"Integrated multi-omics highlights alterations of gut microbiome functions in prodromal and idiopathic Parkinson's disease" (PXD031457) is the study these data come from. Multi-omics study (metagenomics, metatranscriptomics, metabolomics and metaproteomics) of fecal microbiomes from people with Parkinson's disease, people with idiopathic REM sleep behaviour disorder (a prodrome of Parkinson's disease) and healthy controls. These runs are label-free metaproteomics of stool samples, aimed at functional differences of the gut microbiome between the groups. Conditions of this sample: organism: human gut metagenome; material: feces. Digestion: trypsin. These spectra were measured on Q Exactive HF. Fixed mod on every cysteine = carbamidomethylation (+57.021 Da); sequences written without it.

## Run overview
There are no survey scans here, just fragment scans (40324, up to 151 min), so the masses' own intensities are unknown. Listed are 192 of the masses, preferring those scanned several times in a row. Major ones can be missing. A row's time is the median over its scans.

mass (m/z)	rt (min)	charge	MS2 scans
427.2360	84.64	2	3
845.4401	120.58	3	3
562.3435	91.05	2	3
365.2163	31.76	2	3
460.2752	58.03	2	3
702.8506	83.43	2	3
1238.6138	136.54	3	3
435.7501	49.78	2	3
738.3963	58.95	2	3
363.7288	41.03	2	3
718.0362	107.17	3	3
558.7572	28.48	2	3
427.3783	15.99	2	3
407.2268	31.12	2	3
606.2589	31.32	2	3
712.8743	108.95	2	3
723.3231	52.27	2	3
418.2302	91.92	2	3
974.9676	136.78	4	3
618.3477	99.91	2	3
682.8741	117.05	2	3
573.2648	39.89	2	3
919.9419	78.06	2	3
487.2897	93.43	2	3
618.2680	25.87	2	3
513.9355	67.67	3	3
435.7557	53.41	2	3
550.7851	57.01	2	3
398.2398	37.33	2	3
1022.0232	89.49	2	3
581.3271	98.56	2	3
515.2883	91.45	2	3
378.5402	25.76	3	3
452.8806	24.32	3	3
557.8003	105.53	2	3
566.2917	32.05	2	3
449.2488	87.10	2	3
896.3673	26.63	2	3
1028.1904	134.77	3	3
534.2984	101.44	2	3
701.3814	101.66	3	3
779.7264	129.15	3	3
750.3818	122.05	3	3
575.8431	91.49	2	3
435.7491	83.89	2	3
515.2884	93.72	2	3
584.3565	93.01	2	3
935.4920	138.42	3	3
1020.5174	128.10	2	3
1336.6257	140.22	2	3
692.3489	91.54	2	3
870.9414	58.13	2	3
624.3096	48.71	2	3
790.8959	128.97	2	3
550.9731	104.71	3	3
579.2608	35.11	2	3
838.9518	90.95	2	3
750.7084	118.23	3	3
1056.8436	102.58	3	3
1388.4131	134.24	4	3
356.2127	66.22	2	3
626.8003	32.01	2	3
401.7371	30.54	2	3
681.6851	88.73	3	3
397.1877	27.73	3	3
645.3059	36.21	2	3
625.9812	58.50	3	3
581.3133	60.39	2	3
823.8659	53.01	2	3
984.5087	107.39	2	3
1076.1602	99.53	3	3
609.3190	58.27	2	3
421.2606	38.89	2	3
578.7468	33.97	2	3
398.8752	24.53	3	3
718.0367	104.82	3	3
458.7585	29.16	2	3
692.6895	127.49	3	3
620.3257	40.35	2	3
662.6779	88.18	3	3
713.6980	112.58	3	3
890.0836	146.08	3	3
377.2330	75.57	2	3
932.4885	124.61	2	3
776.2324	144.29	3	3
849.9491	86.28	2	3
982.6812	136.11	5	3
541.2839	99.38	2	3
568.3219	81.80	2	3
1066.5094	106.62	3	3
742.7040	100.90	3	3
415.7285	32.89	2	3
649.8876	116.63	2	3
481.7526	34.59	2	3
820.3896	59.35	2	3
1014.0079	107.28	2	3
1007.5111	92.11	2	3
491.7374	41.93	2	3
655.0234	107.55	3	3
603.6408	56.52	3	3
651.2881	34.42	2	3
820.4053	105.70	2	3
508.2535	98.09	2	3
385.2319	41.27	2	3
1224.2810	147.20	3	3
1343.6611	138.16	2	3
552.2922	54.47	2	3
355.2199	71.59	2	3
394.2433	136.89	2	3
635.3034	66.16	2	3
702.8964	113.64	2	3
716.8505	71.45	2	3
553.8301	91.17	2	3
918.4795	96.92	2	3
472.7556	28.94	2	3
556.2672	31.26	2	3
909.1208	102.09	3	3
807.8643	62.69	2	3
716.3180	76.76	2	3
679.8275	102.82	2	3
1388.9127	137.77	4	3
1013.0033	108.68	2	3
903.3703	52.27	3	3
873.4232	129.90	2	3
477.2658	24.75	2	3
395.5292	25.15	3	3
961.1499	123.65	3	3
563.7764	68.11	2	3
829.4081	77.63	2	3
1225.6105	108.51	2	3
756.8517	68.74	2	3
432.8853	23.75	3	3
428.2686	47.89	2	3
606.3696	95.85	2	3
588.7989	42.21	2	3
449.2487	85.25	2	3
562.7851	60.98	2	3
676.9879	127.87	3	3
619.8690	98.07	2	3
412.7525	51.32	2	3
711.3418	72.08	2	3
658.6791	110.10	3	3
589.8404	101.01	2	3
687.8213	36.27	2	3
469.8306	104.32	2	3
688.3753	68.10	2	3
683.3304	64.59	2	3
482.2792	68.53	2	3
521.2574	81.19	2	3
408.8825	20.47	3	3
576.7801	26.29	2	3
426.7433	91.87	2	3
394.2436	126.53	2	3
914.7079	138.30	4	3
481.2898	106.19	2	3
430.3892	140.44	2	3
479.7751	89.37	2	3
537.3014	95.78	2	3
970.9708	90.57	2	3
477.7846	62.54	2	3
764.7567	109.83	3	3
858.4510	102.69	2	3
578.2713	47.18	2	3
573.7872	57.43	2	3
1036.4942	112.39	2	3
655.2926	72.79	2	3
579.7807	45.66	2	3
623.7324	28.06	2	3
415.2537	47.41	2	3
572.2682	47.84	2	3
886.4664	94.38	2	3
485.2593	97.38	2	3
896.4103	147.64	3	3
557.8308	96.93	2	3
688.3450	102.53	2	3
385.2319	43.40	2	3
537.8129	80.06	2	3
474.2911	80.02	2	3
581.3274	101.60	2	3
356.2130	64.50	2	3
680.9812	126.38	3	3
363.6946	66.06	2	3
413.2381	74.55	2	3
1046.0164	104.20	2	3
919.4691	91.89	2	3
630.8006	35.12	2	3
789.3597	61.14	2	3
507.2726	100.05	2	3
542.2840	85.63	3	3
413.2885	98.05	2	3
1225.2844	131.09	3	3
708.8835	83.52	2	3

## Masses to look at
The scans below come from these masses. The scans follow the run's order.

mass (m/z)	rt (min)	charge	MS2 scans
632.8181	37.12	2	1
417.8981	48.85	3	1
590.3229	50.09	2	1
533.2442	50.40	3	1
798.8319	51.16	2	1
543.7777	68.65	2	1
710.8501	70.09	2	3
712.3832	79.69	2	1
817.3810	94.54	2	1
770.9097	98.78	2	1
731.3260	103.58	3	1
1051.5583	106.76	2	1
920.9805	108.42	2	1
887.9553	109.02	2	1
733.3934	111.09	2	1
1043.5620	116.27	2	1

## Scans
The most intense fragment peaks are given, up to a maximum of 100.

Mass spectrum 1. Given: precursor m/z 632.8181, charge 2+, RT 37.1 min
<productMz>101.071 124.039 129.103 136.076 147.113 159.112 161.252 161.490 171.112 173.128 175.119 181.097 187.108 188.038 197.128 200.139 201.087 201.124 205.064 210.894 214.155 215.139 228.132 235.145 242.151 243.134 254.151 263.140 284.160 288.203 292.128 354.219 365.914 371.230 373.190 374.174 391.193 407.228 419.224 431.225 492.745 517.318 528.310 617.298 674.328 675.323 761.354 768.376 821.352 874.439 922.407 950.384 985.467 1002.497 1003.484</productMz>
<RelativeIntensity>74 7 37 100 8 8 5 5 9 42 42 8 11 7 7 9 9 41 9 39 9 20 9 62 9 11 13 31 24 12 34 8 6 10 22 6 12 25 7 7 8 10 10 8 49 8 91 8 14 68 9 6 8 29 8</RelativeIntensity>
Peak annotations: Imm-Q 101.071, Imm-Y 136.076, internal LS-28 173.128, y1 175.119, internal LS 201.124, internal QL-28 214.155, a2 235.145, internal QL 242.151, b2 263.140, internal YQ 292.128, b3-18 373.190, b3-17 374.174, y9-18^2+ 492.745, y5 617.298, y6 674.328, y6 13C 675.323, y7 761.354, y8 874.439, y9-17 985.467, y9 1002.497, y9 13C 1003.484
Call: VYQLSGGEQQR
Posterior probability: 0.99
Next best: none in contention

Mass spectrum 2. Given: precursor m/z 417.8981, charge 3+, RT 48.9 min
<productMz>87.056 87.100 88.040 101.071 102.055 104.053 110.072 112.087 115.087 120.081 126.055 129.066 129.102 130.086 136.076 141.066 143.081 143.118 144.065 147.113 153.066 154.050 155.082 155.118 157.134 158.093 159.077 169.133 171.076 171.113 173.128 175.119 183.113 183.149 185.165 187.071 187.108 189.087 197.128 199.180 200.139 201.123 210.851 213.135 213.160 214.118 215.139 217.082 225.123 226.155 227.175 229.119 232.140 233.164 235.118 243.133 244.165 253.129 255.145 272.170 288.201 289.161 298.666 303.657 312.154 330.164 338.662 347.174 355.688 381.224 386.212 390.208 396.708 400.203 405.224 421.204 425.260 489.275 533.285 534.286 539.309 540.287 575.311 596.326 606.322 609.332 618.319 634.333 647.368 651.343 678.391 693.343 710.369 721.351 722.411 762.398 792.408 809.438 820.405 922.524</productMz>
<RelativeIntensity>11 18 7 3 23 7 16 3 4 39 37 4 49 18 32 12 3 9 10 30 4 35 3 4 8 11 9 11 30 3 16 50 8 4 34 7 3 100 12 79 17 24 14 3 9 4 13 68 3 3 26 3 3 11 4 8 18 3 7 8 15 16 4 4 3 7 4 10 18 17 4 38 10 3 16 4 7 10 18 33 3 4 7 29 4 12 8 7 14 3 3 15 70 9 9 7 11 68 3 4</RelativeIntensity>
Peak annotations: Imm-N 87.056, Imm-E 102.055, Imm-H 110.072, Imm-R-17 112.087, y1-17 158.093, y1 175.119, a2 189.087, y3^2+ 213.135, b2 217.082, y2 288.201, y5^2+ 298.666, b3-18 312.154, b3 330.164, y6-17^2+ 347.174, y6^2+ 355.688, y7-17^2+ 396.708, y7^2+ 405.224, y3 425.260, y4 539.309, y5 596.326, y6-17 693.343, y6 710.369, y7-17 792.408, y7 809.438, y8 922.524
Call: SELIVNGNHIR
Posterior probability: 0.99
Next best: none in contention

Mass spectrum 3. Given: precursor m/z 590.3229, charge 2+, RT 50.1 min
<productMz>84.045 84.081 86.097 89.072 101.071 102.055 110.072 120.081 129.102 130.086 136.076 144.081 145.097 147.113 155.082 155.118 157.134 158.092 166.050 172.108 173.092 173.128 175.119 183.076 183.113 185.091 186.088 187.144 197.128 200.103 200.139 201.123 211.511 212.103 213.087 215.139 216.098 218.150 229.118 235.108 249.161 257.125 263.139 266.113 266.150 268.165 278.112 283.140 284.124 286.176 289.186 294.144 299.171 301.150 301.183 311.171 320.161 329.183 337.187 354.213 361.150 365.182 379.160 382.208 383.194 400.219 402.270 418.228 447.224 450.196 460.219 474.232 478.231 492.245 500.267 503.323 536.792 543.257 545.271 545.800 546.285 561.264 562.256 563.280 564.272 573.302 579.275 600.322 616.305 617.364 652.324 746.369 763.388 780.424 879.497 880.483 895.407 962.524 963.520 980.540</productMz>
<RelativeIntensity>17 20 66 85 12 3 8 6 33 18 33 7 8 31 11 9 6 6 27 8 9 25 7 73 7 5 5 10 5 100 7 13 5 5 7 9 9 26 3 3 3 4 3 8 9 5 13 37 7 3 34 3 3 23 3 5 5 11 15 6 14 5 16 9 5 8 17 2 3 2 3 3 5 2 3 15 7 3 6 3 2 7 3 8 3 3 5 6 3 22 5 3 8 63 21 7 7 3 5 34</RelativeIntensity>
Peak annotations: Imm-Q-17 84.045, Imm-K-17 84.081, Imm-L/I 86.097, Imm-Q 101.071, y1-18 129.102, y1-17 130.086, Imm-Y 136.076, y1 147.113, a2 172.108, b2-17 183.076, internal TL-28 187.144, internal TL-18 197.128, b2 200.103, y2-18 200.139, y2-17 201.123, internal TL 215.139, internal NT 216.098, y2 218.150, internal VY 263.139, internal YN 278.112, b3-18 283.140, b3-17 284.124, y3 289.186, b3 301.150, internal QTV-18 311.171, internal QTV 329.183, internal YNT-18 361.150, internal YNT 379.160, b4-18 382.208, b4-17 383.194, b4 400.219, y4 402.270, internal TVYN 478.231, internal QTVY 492.245, y5 503.323, b5-18 545.271, y10-18^2+ 545.800, y10-17^2+ 546.285, b5 563.280, y6 617.364, y7 780.424, y8 879.497, y9-17 963.520, y9 980.540
Call: AQTVYNTLAAK
Posterior probability: 0.99
Next best: none in contention
Probable co-eluting peptide: ATIDQYAAEAK [z=2] - b2 173.092, b3 286.176, y4 418.228, y6 652.324, y8 895.407

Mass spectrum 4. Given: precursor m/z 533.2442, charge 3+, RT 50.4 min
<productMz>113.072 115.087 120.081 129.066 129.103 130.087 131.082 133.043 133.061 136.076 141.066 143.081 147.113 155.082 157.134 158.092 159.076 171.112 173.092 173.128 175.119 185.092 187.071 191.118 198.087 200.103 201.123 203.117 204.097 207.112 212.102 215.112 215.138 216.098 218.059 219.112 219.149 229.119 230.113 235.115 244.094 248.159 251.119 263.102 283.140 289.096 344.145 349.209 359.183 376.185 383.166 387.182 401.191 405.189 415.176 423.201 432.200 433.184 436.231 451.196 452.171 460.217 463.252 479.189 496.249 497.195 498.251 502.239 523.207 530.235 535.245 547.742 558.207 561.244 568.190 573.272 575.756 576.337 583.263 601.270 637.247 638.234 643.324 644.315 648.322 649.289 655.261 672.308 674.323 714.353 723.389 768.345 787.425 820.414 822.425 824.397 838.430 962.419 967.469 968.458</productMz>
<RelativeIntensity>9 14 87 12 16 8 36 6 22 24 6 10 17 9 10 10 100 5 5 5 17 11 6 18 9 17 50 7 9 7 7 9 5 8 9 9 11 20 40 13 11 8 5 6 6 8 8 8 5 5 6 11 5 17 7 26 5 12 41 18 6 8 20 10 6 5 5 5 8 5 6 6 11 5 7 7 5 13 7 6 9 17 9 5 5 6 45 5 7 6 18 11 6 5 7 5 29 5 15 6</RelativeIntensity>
Peak annotations: Imm-F 120.081, a2 131.082, Imm-C(cam) 133.043, y1 133.061, b2-18 141.066, b2 159.076, y2-17 187.071, internal GAA 200.103, y2 204.097, b3-18 212.102, b3 230.113, b4-18 283.140, internal GCA 289.096, internal STGH 383.166, internal PHGC 452.171, internal PHGCA 523.207, b6 535.245, y5 558.207, y11^2+ 575.756, y6-17 638.234, y12^2+ 649.289, y6 655.261, y7 768.345, y9 962.419
Call: TGAAFSTGHIPHGCAN
Posterior probability: 0.99
Next best: none in contention

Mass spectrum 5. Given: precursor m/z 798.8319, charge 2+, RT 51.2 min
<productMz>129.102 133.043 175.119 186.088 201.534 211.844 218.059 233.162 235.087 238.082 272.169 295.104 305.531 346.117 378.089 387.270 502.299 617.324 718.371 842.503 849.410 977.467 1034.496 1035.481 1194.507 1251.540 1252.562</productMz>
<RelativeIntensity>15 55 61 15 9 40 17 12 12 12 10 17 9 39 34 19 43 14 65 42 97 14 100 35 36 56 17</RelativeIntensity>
Peak annotations: Imm-C(cam) 133.043, y1 175.119, b2 186.088, internal CG 218.059, b3 346.117, internal CGC 378.089, y3 387.270, y4 502.299, y5 617.324, y6 718.371, y7 849.410, y8 977.467, y9 1034.496, y11 1251.540, y11 13C 1252.562
Call: ANCGCGQMTDDVIR
Posterior probability: 0.99
Next best: none in contention

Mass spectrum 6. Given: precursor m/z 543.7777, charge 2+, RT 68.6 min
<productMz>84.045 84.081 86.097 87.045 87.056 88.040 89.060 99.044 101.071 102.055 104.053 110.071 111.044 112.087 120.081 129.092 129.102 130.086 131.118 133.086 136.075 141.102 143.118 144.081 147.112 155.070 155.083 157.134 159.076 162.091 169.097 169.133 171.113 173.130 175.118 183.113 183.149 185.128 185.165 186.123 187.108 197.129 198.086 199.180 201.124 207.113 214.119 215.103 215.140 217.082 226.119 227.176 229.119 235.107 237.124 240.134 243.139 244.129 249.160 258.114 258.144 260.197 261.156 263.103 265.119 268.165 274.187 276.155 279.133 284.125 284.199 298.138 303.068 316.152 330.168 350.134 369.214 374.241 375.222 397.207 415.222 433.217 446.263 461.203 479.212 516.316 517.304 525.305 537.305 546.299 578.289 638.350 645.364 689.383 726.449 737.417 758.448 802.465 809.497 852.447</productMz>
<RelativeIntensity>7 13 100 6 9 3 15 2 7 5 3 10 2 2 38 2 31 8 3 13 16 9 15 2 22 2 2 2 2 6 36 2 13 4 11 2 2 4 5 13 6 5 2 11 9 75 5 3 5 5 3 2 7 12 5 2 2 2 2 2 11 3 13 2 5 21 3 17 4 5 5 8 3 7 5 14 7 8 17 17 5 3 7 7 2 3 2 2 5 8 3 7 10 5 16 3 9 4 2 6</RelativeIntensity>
Peak annotations: Imm-K-17 84.081, Imm-L/I 86.097, Imm-N 87.056, Imm-D 88.040, Imm-F 120.081, y1-18 129.102, y1-17 130.086, Imm-Y 136.075, y1 147.112, a2 207.113, b2 235.107, y2-17 244.129, y2 261.156, internal DVT-18 298.138, internal DVT 316.152, b3 350.134, y6^2+ 369.214, y3 374.241, internal DVTY 479.212, y4 537.305, y5 638.350, y6 737.417, y7 852.447
Call: SFDVTYLNK
Posterior probability: 0.99
Next best: none in contention

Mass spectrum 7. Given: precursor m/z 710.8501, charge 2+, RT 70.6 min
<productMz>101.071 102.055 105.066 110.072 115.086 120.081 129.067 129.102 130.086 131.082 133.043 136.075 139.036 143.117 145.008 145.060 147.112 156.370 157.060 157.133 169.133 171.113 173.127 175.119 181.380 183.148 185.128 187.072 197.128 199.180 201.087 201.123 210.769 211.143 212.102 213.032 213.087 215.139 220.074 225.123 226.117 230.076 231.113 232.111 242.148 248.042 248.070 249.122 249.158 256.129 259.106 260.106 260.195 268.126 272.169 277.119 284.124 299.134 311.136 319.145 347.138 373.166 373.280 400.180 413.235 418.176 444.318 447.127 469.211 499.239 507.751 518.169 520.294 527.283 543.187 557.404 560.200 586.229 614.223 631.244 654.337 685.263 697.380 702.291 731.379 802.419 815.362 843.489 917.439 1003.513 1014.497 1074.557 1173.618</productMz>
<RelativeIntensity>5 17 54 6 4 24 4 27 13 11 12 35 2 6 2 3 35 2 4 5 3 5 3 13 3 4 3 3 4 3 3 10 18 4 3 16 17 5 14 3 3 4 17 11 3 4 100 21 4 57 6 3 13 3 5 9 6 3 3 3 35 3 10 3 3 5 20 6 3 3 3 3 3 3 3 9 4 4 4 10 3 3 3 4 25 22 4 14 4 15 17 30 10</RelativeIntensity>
Peak annotations: y1-18 129.102, y1-17 130.086, Imm-C(cam) 133.043, y1 147.112, a2 220.074, b2 248.070, y2 260.195, a3 319.145, b3 347.138, y3 373.280, internal GNDI 400.180, internal DIAL 413.235, b4 418.176, y4 444.318, internal CGND 447.127, y5 557.404, b5-18 560.200, y8 843.489, y9 1003.513, y10 1074.557, y11 1173.618
Call: SCVACGNDIALIK
Posterior probability: 0.99
Next best: none in contention

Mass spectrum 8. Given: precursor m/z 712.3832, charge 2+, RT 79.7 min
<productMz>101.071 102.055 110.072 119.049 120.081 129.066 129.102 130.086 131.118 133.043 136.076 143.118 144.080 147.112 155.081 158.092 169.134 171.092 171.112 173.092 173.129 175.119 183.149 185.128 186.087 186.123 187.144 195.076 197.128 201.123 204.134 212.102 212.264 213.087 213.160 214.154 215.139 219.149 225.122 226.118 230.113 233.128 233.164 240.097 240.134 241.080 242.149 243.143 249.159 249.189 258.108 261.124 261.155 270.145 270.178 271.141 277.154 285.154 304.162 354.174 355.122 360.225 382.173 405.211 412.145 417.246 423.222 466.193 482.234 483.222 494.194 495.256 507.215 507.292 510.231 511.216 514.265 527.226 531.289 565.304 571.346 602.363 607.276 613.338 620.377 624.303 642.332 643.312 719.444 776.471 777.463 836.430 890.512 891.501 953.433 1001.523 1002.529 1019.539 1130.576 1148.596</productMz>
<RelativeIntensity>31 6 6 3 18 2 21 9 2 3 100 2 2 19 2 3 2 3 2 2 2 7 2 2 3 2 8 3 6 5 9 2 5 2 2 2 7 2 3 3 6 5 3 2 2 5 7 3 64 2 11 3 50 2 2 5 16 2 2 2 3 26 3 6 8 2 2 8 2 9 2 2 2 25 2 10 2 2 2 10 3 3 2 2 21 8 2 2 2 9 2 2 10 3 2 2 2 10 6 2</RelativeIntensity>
Peak annotations: Imm-Q 101.071, Imm-E 102.055, Imm-F 120.081, y1-18 129.102, y1-17 130.086, Imm-Y 136.076, y1 147.112, y2-18 186.123, y2 204.134, internal VL 213.160, internal LQ-28 214.154, internal QE-28 230.113, internal QE-18 240.097, internal LQ 242.149, y3-18 243.143, a2 249.159, internal QE 258.108, y3 261.155, internal GVL 270.178, internal NGV 271.141, b2 277.154, internal FVG 304.162, y4 360.225, b3 405.211, internal GVLF 417.246, y5 507.292, y11-18^2+ 565.304, y6 620.377, y7 719.444, y8 776.471, y8 13C 777.463, y9 890.512, y9 13C 891.501, y10-17 1002.529, y11-17 1130.576
Call: YLQENGVLFVGGK
Posterior probability: 0.99
Next best: none in contention

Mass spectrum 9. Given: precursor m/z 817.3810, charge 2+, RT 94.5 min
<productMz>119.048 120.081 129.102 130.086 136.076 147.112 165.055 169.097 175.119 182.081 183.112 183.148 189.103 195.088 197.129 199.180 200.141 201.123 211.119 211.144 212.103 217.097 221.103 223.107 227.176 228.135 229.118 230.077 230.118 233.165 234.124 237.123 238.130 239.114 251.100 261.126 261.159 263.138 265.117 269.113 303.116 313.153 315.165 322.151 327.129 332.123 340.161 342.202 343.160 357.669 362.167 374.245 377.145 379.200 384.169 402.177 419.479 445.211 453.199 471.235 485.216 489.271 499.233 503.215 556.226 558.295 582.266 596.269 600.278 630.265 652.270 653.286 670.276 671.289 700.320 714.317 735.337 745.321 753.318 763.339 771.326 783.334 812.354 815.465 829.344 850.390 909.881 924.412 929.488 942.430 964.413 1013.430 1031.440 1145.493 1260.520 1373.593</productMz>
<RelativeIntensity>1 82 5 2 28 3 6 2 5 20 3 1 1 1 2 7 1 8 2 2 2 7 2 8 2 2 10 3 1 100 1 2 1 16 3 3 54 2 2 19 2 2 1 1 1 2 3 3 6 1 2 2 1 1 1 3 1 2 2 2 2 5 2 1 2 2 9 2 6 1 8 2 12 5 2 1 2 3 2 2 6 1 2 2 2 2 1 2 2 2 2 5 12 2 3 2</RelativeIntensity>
Peak annotations: Imm-F 120.081, Imm-Y 136.076, y1 182.081, internal LL-28 199.180, internal LD-28 201.123, internal TH-28 211.119, internal NP 212.103, internal TH-18 221.103, internal LL 227.176, internal LD 229.118, internal DN 230.077, internal LD 13C 230.118, a2 233.165, internal YT-28 237.123, internal TH 239.114, y2-18 251.100, internal PY 261.126, b2 261.159, internal YT 265.117, y2 269.113, internal THT-18 322.151, internal DNP 327.129, internal THT 340.161, internal LLD 342.202, internal LDN 343.160, internal PYT 362.167, b3 374.245, internal YTH-18 384.169, internal YTH 402.177, b4 489.271, internal PYTH 499.233, internal PYTHT 600.278, y5-18 652.270, y5 670.276, y5 13C 671.289, y12-17^2+ 735.337, y6-18 753.318, internal PYTHTY 763.339, y6 771.326, y8-18 1013.430, y8 1031.440, y9 1145.493, y10 1260.520, y11 1373.593
Call: FLLDNPYTHTYSY
Posterior probability: 0.99
Next best: none in contention

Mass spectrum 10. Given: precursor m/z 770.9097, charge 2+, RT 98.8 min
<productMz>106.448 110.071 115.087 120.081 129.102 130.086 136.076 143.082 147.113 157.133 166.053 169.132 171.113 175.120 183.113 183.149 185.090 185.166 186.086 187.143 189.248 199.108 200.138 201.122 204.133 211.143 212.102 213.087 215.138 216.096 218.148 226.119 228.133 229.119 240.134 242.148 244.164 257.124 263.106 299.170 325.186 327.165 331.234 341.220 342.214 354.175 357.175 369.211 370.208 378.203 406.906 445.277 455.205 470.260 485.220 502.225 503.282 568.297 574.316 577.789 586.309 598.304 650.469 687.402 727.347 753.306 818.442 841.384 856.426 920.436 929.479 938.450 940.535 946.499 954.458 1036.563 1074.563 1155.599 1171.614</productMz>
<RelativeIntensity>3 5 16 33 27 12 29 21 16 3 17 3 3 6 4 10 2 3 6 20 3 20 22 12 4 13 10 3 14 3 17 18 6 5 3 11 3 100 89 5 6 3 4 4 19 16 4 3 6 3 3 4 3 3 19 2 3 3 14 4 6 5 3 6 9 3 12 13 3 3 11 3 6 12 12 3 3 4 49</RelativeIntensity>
Peak annotations: a2 115.087, y1-18 129.102, y1-17 130.086, b2 143.082, y1 147.113, y2-18 200.138, y2-17 201.122, y2 218.148, b3 257.124, internal ANL 299.170, internal NLP 325.186, y3 331.234, a4 342.214, internal PQQ 354.175, internal IEN 357.175, b4 370.208, y4 445.277, internal IENI 470.260, internal PQQM 485.220, internal QMIE 502.225, y5 574.316, y10^2+ 586.309, internal PQQMI 598.304, y6 687.402, internal PQQMIE 727.347, y7 818.442, y8-17 929.479, y8 946.499, y9 1074.563, y10 1171.614
Call: AANLPQQMIENIAK
Posterior probability: 0.99
Next best: none in contention

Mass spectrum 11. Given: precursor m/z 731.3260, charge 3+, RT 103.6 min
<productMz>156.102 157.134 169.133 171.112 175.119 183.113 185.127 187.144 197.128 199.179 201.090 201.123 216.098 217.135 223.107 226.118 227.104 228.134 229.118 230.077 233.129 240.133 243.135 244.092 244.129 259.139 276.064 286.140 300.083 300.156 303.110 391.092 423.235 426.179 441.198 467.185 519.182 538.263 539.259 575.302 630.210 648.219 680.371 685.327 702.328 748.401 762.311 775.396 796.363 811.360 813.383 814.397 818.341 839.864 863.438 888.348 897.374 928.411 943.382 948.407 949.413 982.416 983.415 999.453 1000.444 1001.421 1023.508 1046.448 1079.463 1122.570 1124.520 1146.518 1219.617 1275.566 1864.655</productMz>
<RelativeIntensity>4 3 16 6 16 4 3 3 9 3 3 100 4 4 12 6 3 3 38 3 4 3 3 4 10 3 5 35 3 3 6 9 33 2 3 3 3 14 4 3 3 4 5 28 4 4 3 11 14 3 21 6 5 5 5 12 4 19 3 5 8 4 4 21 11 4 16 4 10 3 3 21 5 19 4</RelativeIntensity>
Peak annotations: internal LG 171.112, y1 175.119, a2 201.123, internal DQ-28 216.098, b2 229.118, internal DQ 244.092, internal DK 244.129, y2-17 259.139, internal DC 276.064, b3 286.140, internal DCD 391.092, y3 423.235, internal DCDK 519.182, y4 538.263, y4 13C 539.259, y5 685.327, y11^2+ 702.328, y6-17 796.363, y6 813.383, y6 13C 814.397, y13^2+ 839.864, y14^2+ 897.374, y7 928.411, y16^2+ 982.416, y8 999.453, y8 13C 1000.444, b9 1046.448, y9 1146.518, y10 1275.566
Call: DLGIDCDKEFADQFDFTR
Posterior probability: 0.99
Next best: none in contention

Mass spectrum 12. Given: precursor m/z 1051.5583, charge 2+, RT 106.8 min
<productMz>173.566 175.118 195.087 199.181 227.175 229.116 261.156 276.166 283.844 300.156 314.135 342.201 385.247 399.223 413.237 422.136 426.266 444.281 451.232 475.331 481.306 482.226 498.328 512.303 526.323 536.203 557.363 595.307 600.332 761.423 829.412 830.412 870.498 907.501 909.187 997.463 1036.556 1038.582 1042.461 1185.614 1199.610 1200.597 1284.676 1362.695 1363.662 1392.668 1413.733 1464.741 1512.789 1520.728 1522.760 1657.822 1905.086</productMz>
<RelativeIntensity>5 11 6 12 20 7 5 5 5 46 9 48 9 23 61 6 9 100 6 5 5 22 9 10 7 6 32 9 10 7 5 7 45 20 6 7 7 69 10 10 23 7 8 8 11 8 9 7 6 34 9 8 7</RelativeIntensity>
Peak annotations: a2 199.181, b2 227.175, internal LD 229.116, internal LDA 300.156, internal PTD 314.135, b3 342.201, a4 385.247, internal DAIV 399.223, b4 413.237, y4-18 426.266, y4 444.281, internal PAPTD 482.226, a5 498.328, b5 526.323, y5 557.363, internal PAPTDI 595.307, y8 870.498, y10 1038.582, y11 1185.614, y12-64 1284.676, y13-64 1413.733, y14-64 1512.789
Call: LLDAIVEYM(ox)PAPTDIPSIK
Posterior probability: 0.99
Next best: none in contention

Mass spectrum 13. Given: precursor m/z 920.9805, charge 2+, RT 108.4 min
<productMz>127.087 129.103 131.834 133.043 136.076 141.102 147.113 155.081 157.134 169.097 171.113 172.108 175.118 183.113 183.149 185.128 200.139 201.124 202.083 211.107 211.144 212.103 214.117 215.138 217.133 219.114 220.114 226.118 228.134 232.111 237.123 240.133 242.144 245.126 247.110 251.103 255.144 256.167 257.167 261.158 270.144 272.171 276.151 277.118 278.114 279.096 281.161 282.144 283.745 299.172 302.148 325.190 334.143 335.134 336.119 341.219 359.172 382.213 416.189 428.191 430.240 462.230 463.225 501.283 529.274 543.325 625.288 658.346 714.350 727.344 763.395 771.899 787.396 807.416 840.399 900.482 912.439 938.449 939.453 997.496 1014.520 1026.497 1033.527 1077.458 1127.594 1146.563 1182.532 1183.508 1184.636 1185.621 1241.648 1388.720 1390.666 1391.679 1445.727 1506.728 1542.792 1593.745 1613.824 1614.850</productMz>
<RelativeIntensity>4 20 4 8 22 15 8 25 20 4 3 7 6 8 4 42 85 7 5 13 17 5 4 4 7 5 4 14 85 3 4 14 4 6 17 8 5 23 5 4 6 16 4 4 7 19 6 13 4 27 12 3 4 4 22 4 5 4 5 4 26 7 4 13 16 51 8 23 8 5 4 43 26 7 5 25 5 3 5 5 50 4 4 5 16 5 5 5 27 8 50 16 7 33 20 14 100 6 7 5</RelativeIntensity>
Peak annotations: internal PG-28 127.087, internal AP-28 141.102, internal PG 155.081, internal IA-28 157.134, internal AP 169.097, internal GI 171.113, y1 175.118, internal IS-18 183.113, internal IA 185.128, a2 200.139, internal IS 201.124, b2-17 211.107, internal APG 226.118, b2 228.134, y2-17 255.144, y2 272.171, b3-18 281.161, b3-17 282.144, b3 299.172, internal PGF 302.148, internal INL 341.219, internal PGFG 359.172, internal PGFGG 416.189, y4 430.240, internal PGFGGI 529.274, y5 543.325, y6 658.346, b8 714.350, y15-17^2+ 763.395, y15^2+ 771.899, y7 787.396, y16^2+ 807.416, y8 900.482, y9-17 997.496, y9 1014.520, y10 1127.594, y11 1184.636, y11 13C 1185.621, y12 1241.648, y13 1388.720, y14 1445.727, y15 1542.792, y16 1613.824, y16 13C 1614.850
Call: NIAPGFGGINLEDISAPR
Posterior probability: 0.99
Next best: none in contention

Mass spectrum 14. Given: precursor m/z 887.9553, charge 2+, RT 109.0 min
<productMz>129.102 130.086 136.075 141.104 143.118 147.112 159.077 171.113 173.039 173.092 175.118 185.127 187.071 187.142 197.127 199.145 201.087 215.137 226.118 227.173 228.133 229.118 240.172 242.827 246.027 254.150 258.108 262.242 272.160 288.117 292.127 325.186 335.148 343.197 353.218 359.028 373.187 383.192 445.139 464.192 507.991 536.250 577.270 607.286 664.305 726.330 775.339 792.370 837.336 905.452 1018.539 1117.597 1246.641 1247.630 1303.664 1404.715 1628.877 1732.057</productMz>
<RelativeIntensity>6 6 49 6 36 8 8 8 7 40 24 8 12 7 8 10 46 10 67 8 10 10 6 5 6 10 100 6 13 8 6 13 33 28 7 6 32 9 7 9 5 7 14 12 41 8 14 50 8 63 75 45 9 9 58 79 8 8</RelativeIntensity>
Peak annotations: internal GI-28 143.118, internal TG 159.077, internal GI 171.113, a2 173.092, y1 175.118, internal EG 187.071, internal IT-28 187.142, internal IT-18 197.127, b2 201.087, internal IT 215.137, internal LL 227.173, internal EV 229.118, internal GIT-18 254.150, b3 258.108, internal GIT 272.160, internal TGE 288.117, y2 335.148, y3 464.192, y4 577.270, y5 664.305, y6-17 775.339, y6 792.370, y7 905.452, y8 1018.539, y9 1117.597, y10 1246.641, y10 13C 1247.630, y11 1303.664, y12 1404.715
Call: AEGITGEVLLQSLECR
Posterior probability: 0.99
Next best: none in contention

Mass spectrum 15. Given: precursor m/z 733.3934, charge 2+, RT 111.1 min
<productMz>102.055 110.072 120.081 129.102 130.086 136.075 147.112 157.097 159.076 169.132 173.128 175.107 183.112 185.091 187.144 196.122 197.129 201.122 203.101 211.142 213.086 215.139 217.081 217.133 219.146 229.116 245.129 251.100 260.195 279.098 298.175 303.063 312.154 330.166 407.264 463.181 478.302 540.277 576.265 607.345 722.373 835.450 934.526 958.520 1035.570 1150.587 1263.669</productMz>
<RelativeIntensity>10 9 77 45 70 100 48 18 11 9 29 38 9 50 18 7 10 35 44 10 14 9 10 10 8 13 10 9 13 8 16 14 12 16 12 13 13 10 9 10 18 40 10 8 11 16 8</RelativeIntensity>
Peak annotations: Imm-E 102.055, Imm-F 120.081, y1-18 129.102, y1-17 130.086, y1 147.112, internal TV-28 173.128, a2 175.107, internal TV-18 183.112, b2-18 185.091, internal TL-28 187.144, internal TL-18 197.129, internal TV 201.122, b2 203.101, internal TL 215.139, internal DT 217.081, internal LD 229.116, y2 260.195, b3-18 298.175, internal TLD-18 312.154, internal TLD 330.166, y3 407.264, internal DEAF 463.181, y4 478.302, y5 607.345, y6 722.373, y7 835.450, y8 934.526, y9 1035.570, y10 1150.587, y11 1263.669
Call: TTLDTVLDEAFIK
Posterior probability: 0.99
Next best: none in contention

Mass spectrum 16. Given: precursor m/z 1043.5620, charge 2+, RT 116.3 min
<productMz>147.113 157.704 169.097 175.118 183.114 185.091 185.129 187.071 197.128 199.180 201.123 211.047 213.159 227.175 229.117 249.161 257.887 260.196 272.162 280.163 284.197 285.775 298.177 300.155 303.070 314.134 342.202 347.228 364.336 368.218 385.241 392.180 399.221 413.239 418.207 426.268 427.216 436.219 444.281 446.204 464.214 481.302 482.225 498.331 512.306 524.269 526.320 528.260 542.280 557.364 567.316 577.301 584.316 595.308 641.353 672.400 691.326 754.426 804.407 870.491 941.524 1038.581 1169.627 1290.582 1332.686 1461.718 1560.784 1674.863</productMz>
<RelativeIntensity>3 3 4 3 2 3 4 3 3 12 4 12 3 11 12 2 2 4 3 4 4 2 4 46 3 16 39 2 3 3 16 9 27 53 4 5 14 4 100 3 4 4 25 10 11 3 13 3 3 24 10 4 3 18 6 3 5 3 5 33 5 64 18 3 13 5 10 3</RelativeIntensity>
Relative to scan 12, this peptide measures about 15.99 Da lighter. Shared peaks include that scan's b2, b3, b4, b5, y4, y5, y8 and y10. Moved by the same mass: scan 12's y11 to 1169.627.
Peak annotations: y1 147.113, internal PA 169.097, internal SI-18 183.114, internal PS 185.091, internal AI 185.129, internal DA 187.071, a2 199.180, internal SI 201.123, internal IV 213.159, b2 227.175, internal LD 229.117, y2 260.196, internal IPS-18 280.163, internal AIV 284.197, internal IPS 298.177, internal LDA 300.155, internal PTD 314.134, b3 342.202, y3 347.228, a4 385.241, internal VEY 392.180, internal DAIV 399.221, b4 413.239, y4-18 426.268, internal PTDI 427.216, y4 444.281, internal PAPTD 482.225, a5 498.331, internal PTDIP 524.269, b5 526.320, y5 557.364, internal PAPTDI 595.308, b7 754.426, y8 870.491, y9 941.524, y10 1038.581, y11 1169.627, y12 1332.686, y13 1461.718, y14 1560.784
Call: LLDAIVEYMPAPTDIPSIK
Posterior probability: 0.99
Next best: none in contention

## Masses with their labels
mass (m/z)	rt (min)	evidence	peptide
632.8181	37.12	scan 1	VYQLSGGEQQR
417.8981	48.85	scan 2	SELIVNGNHIR
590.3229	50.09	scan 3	AQTVYNTLAAK
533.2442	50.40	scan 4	TGAAFSTGHIPHGCAN
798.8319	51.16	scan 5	ANCGCGQMTDDVIR
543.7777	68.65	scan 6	SFDVTYLNK
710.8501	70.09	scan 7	SCVACGNDIALIK
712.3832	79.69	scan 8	YLQENGVLFVGGK
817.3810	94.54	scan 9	FLLDNPYTHTYSY
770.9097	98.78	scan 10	AANLPQQMIENIAK
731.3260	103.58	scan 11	DLGIDCDKEFADQFDFTR
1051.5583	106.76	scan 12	LLDAIVEYM(ox)PAPTDIPSIK
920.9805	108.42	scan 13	NIAPGFGGINLEDISAPR
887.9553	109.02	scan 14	AEGITGEVLLQSLECR
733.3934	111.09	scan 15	TTLDTVLDEAFIK
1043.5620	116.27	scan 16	LLDAIVEYMPAPTDIPSIK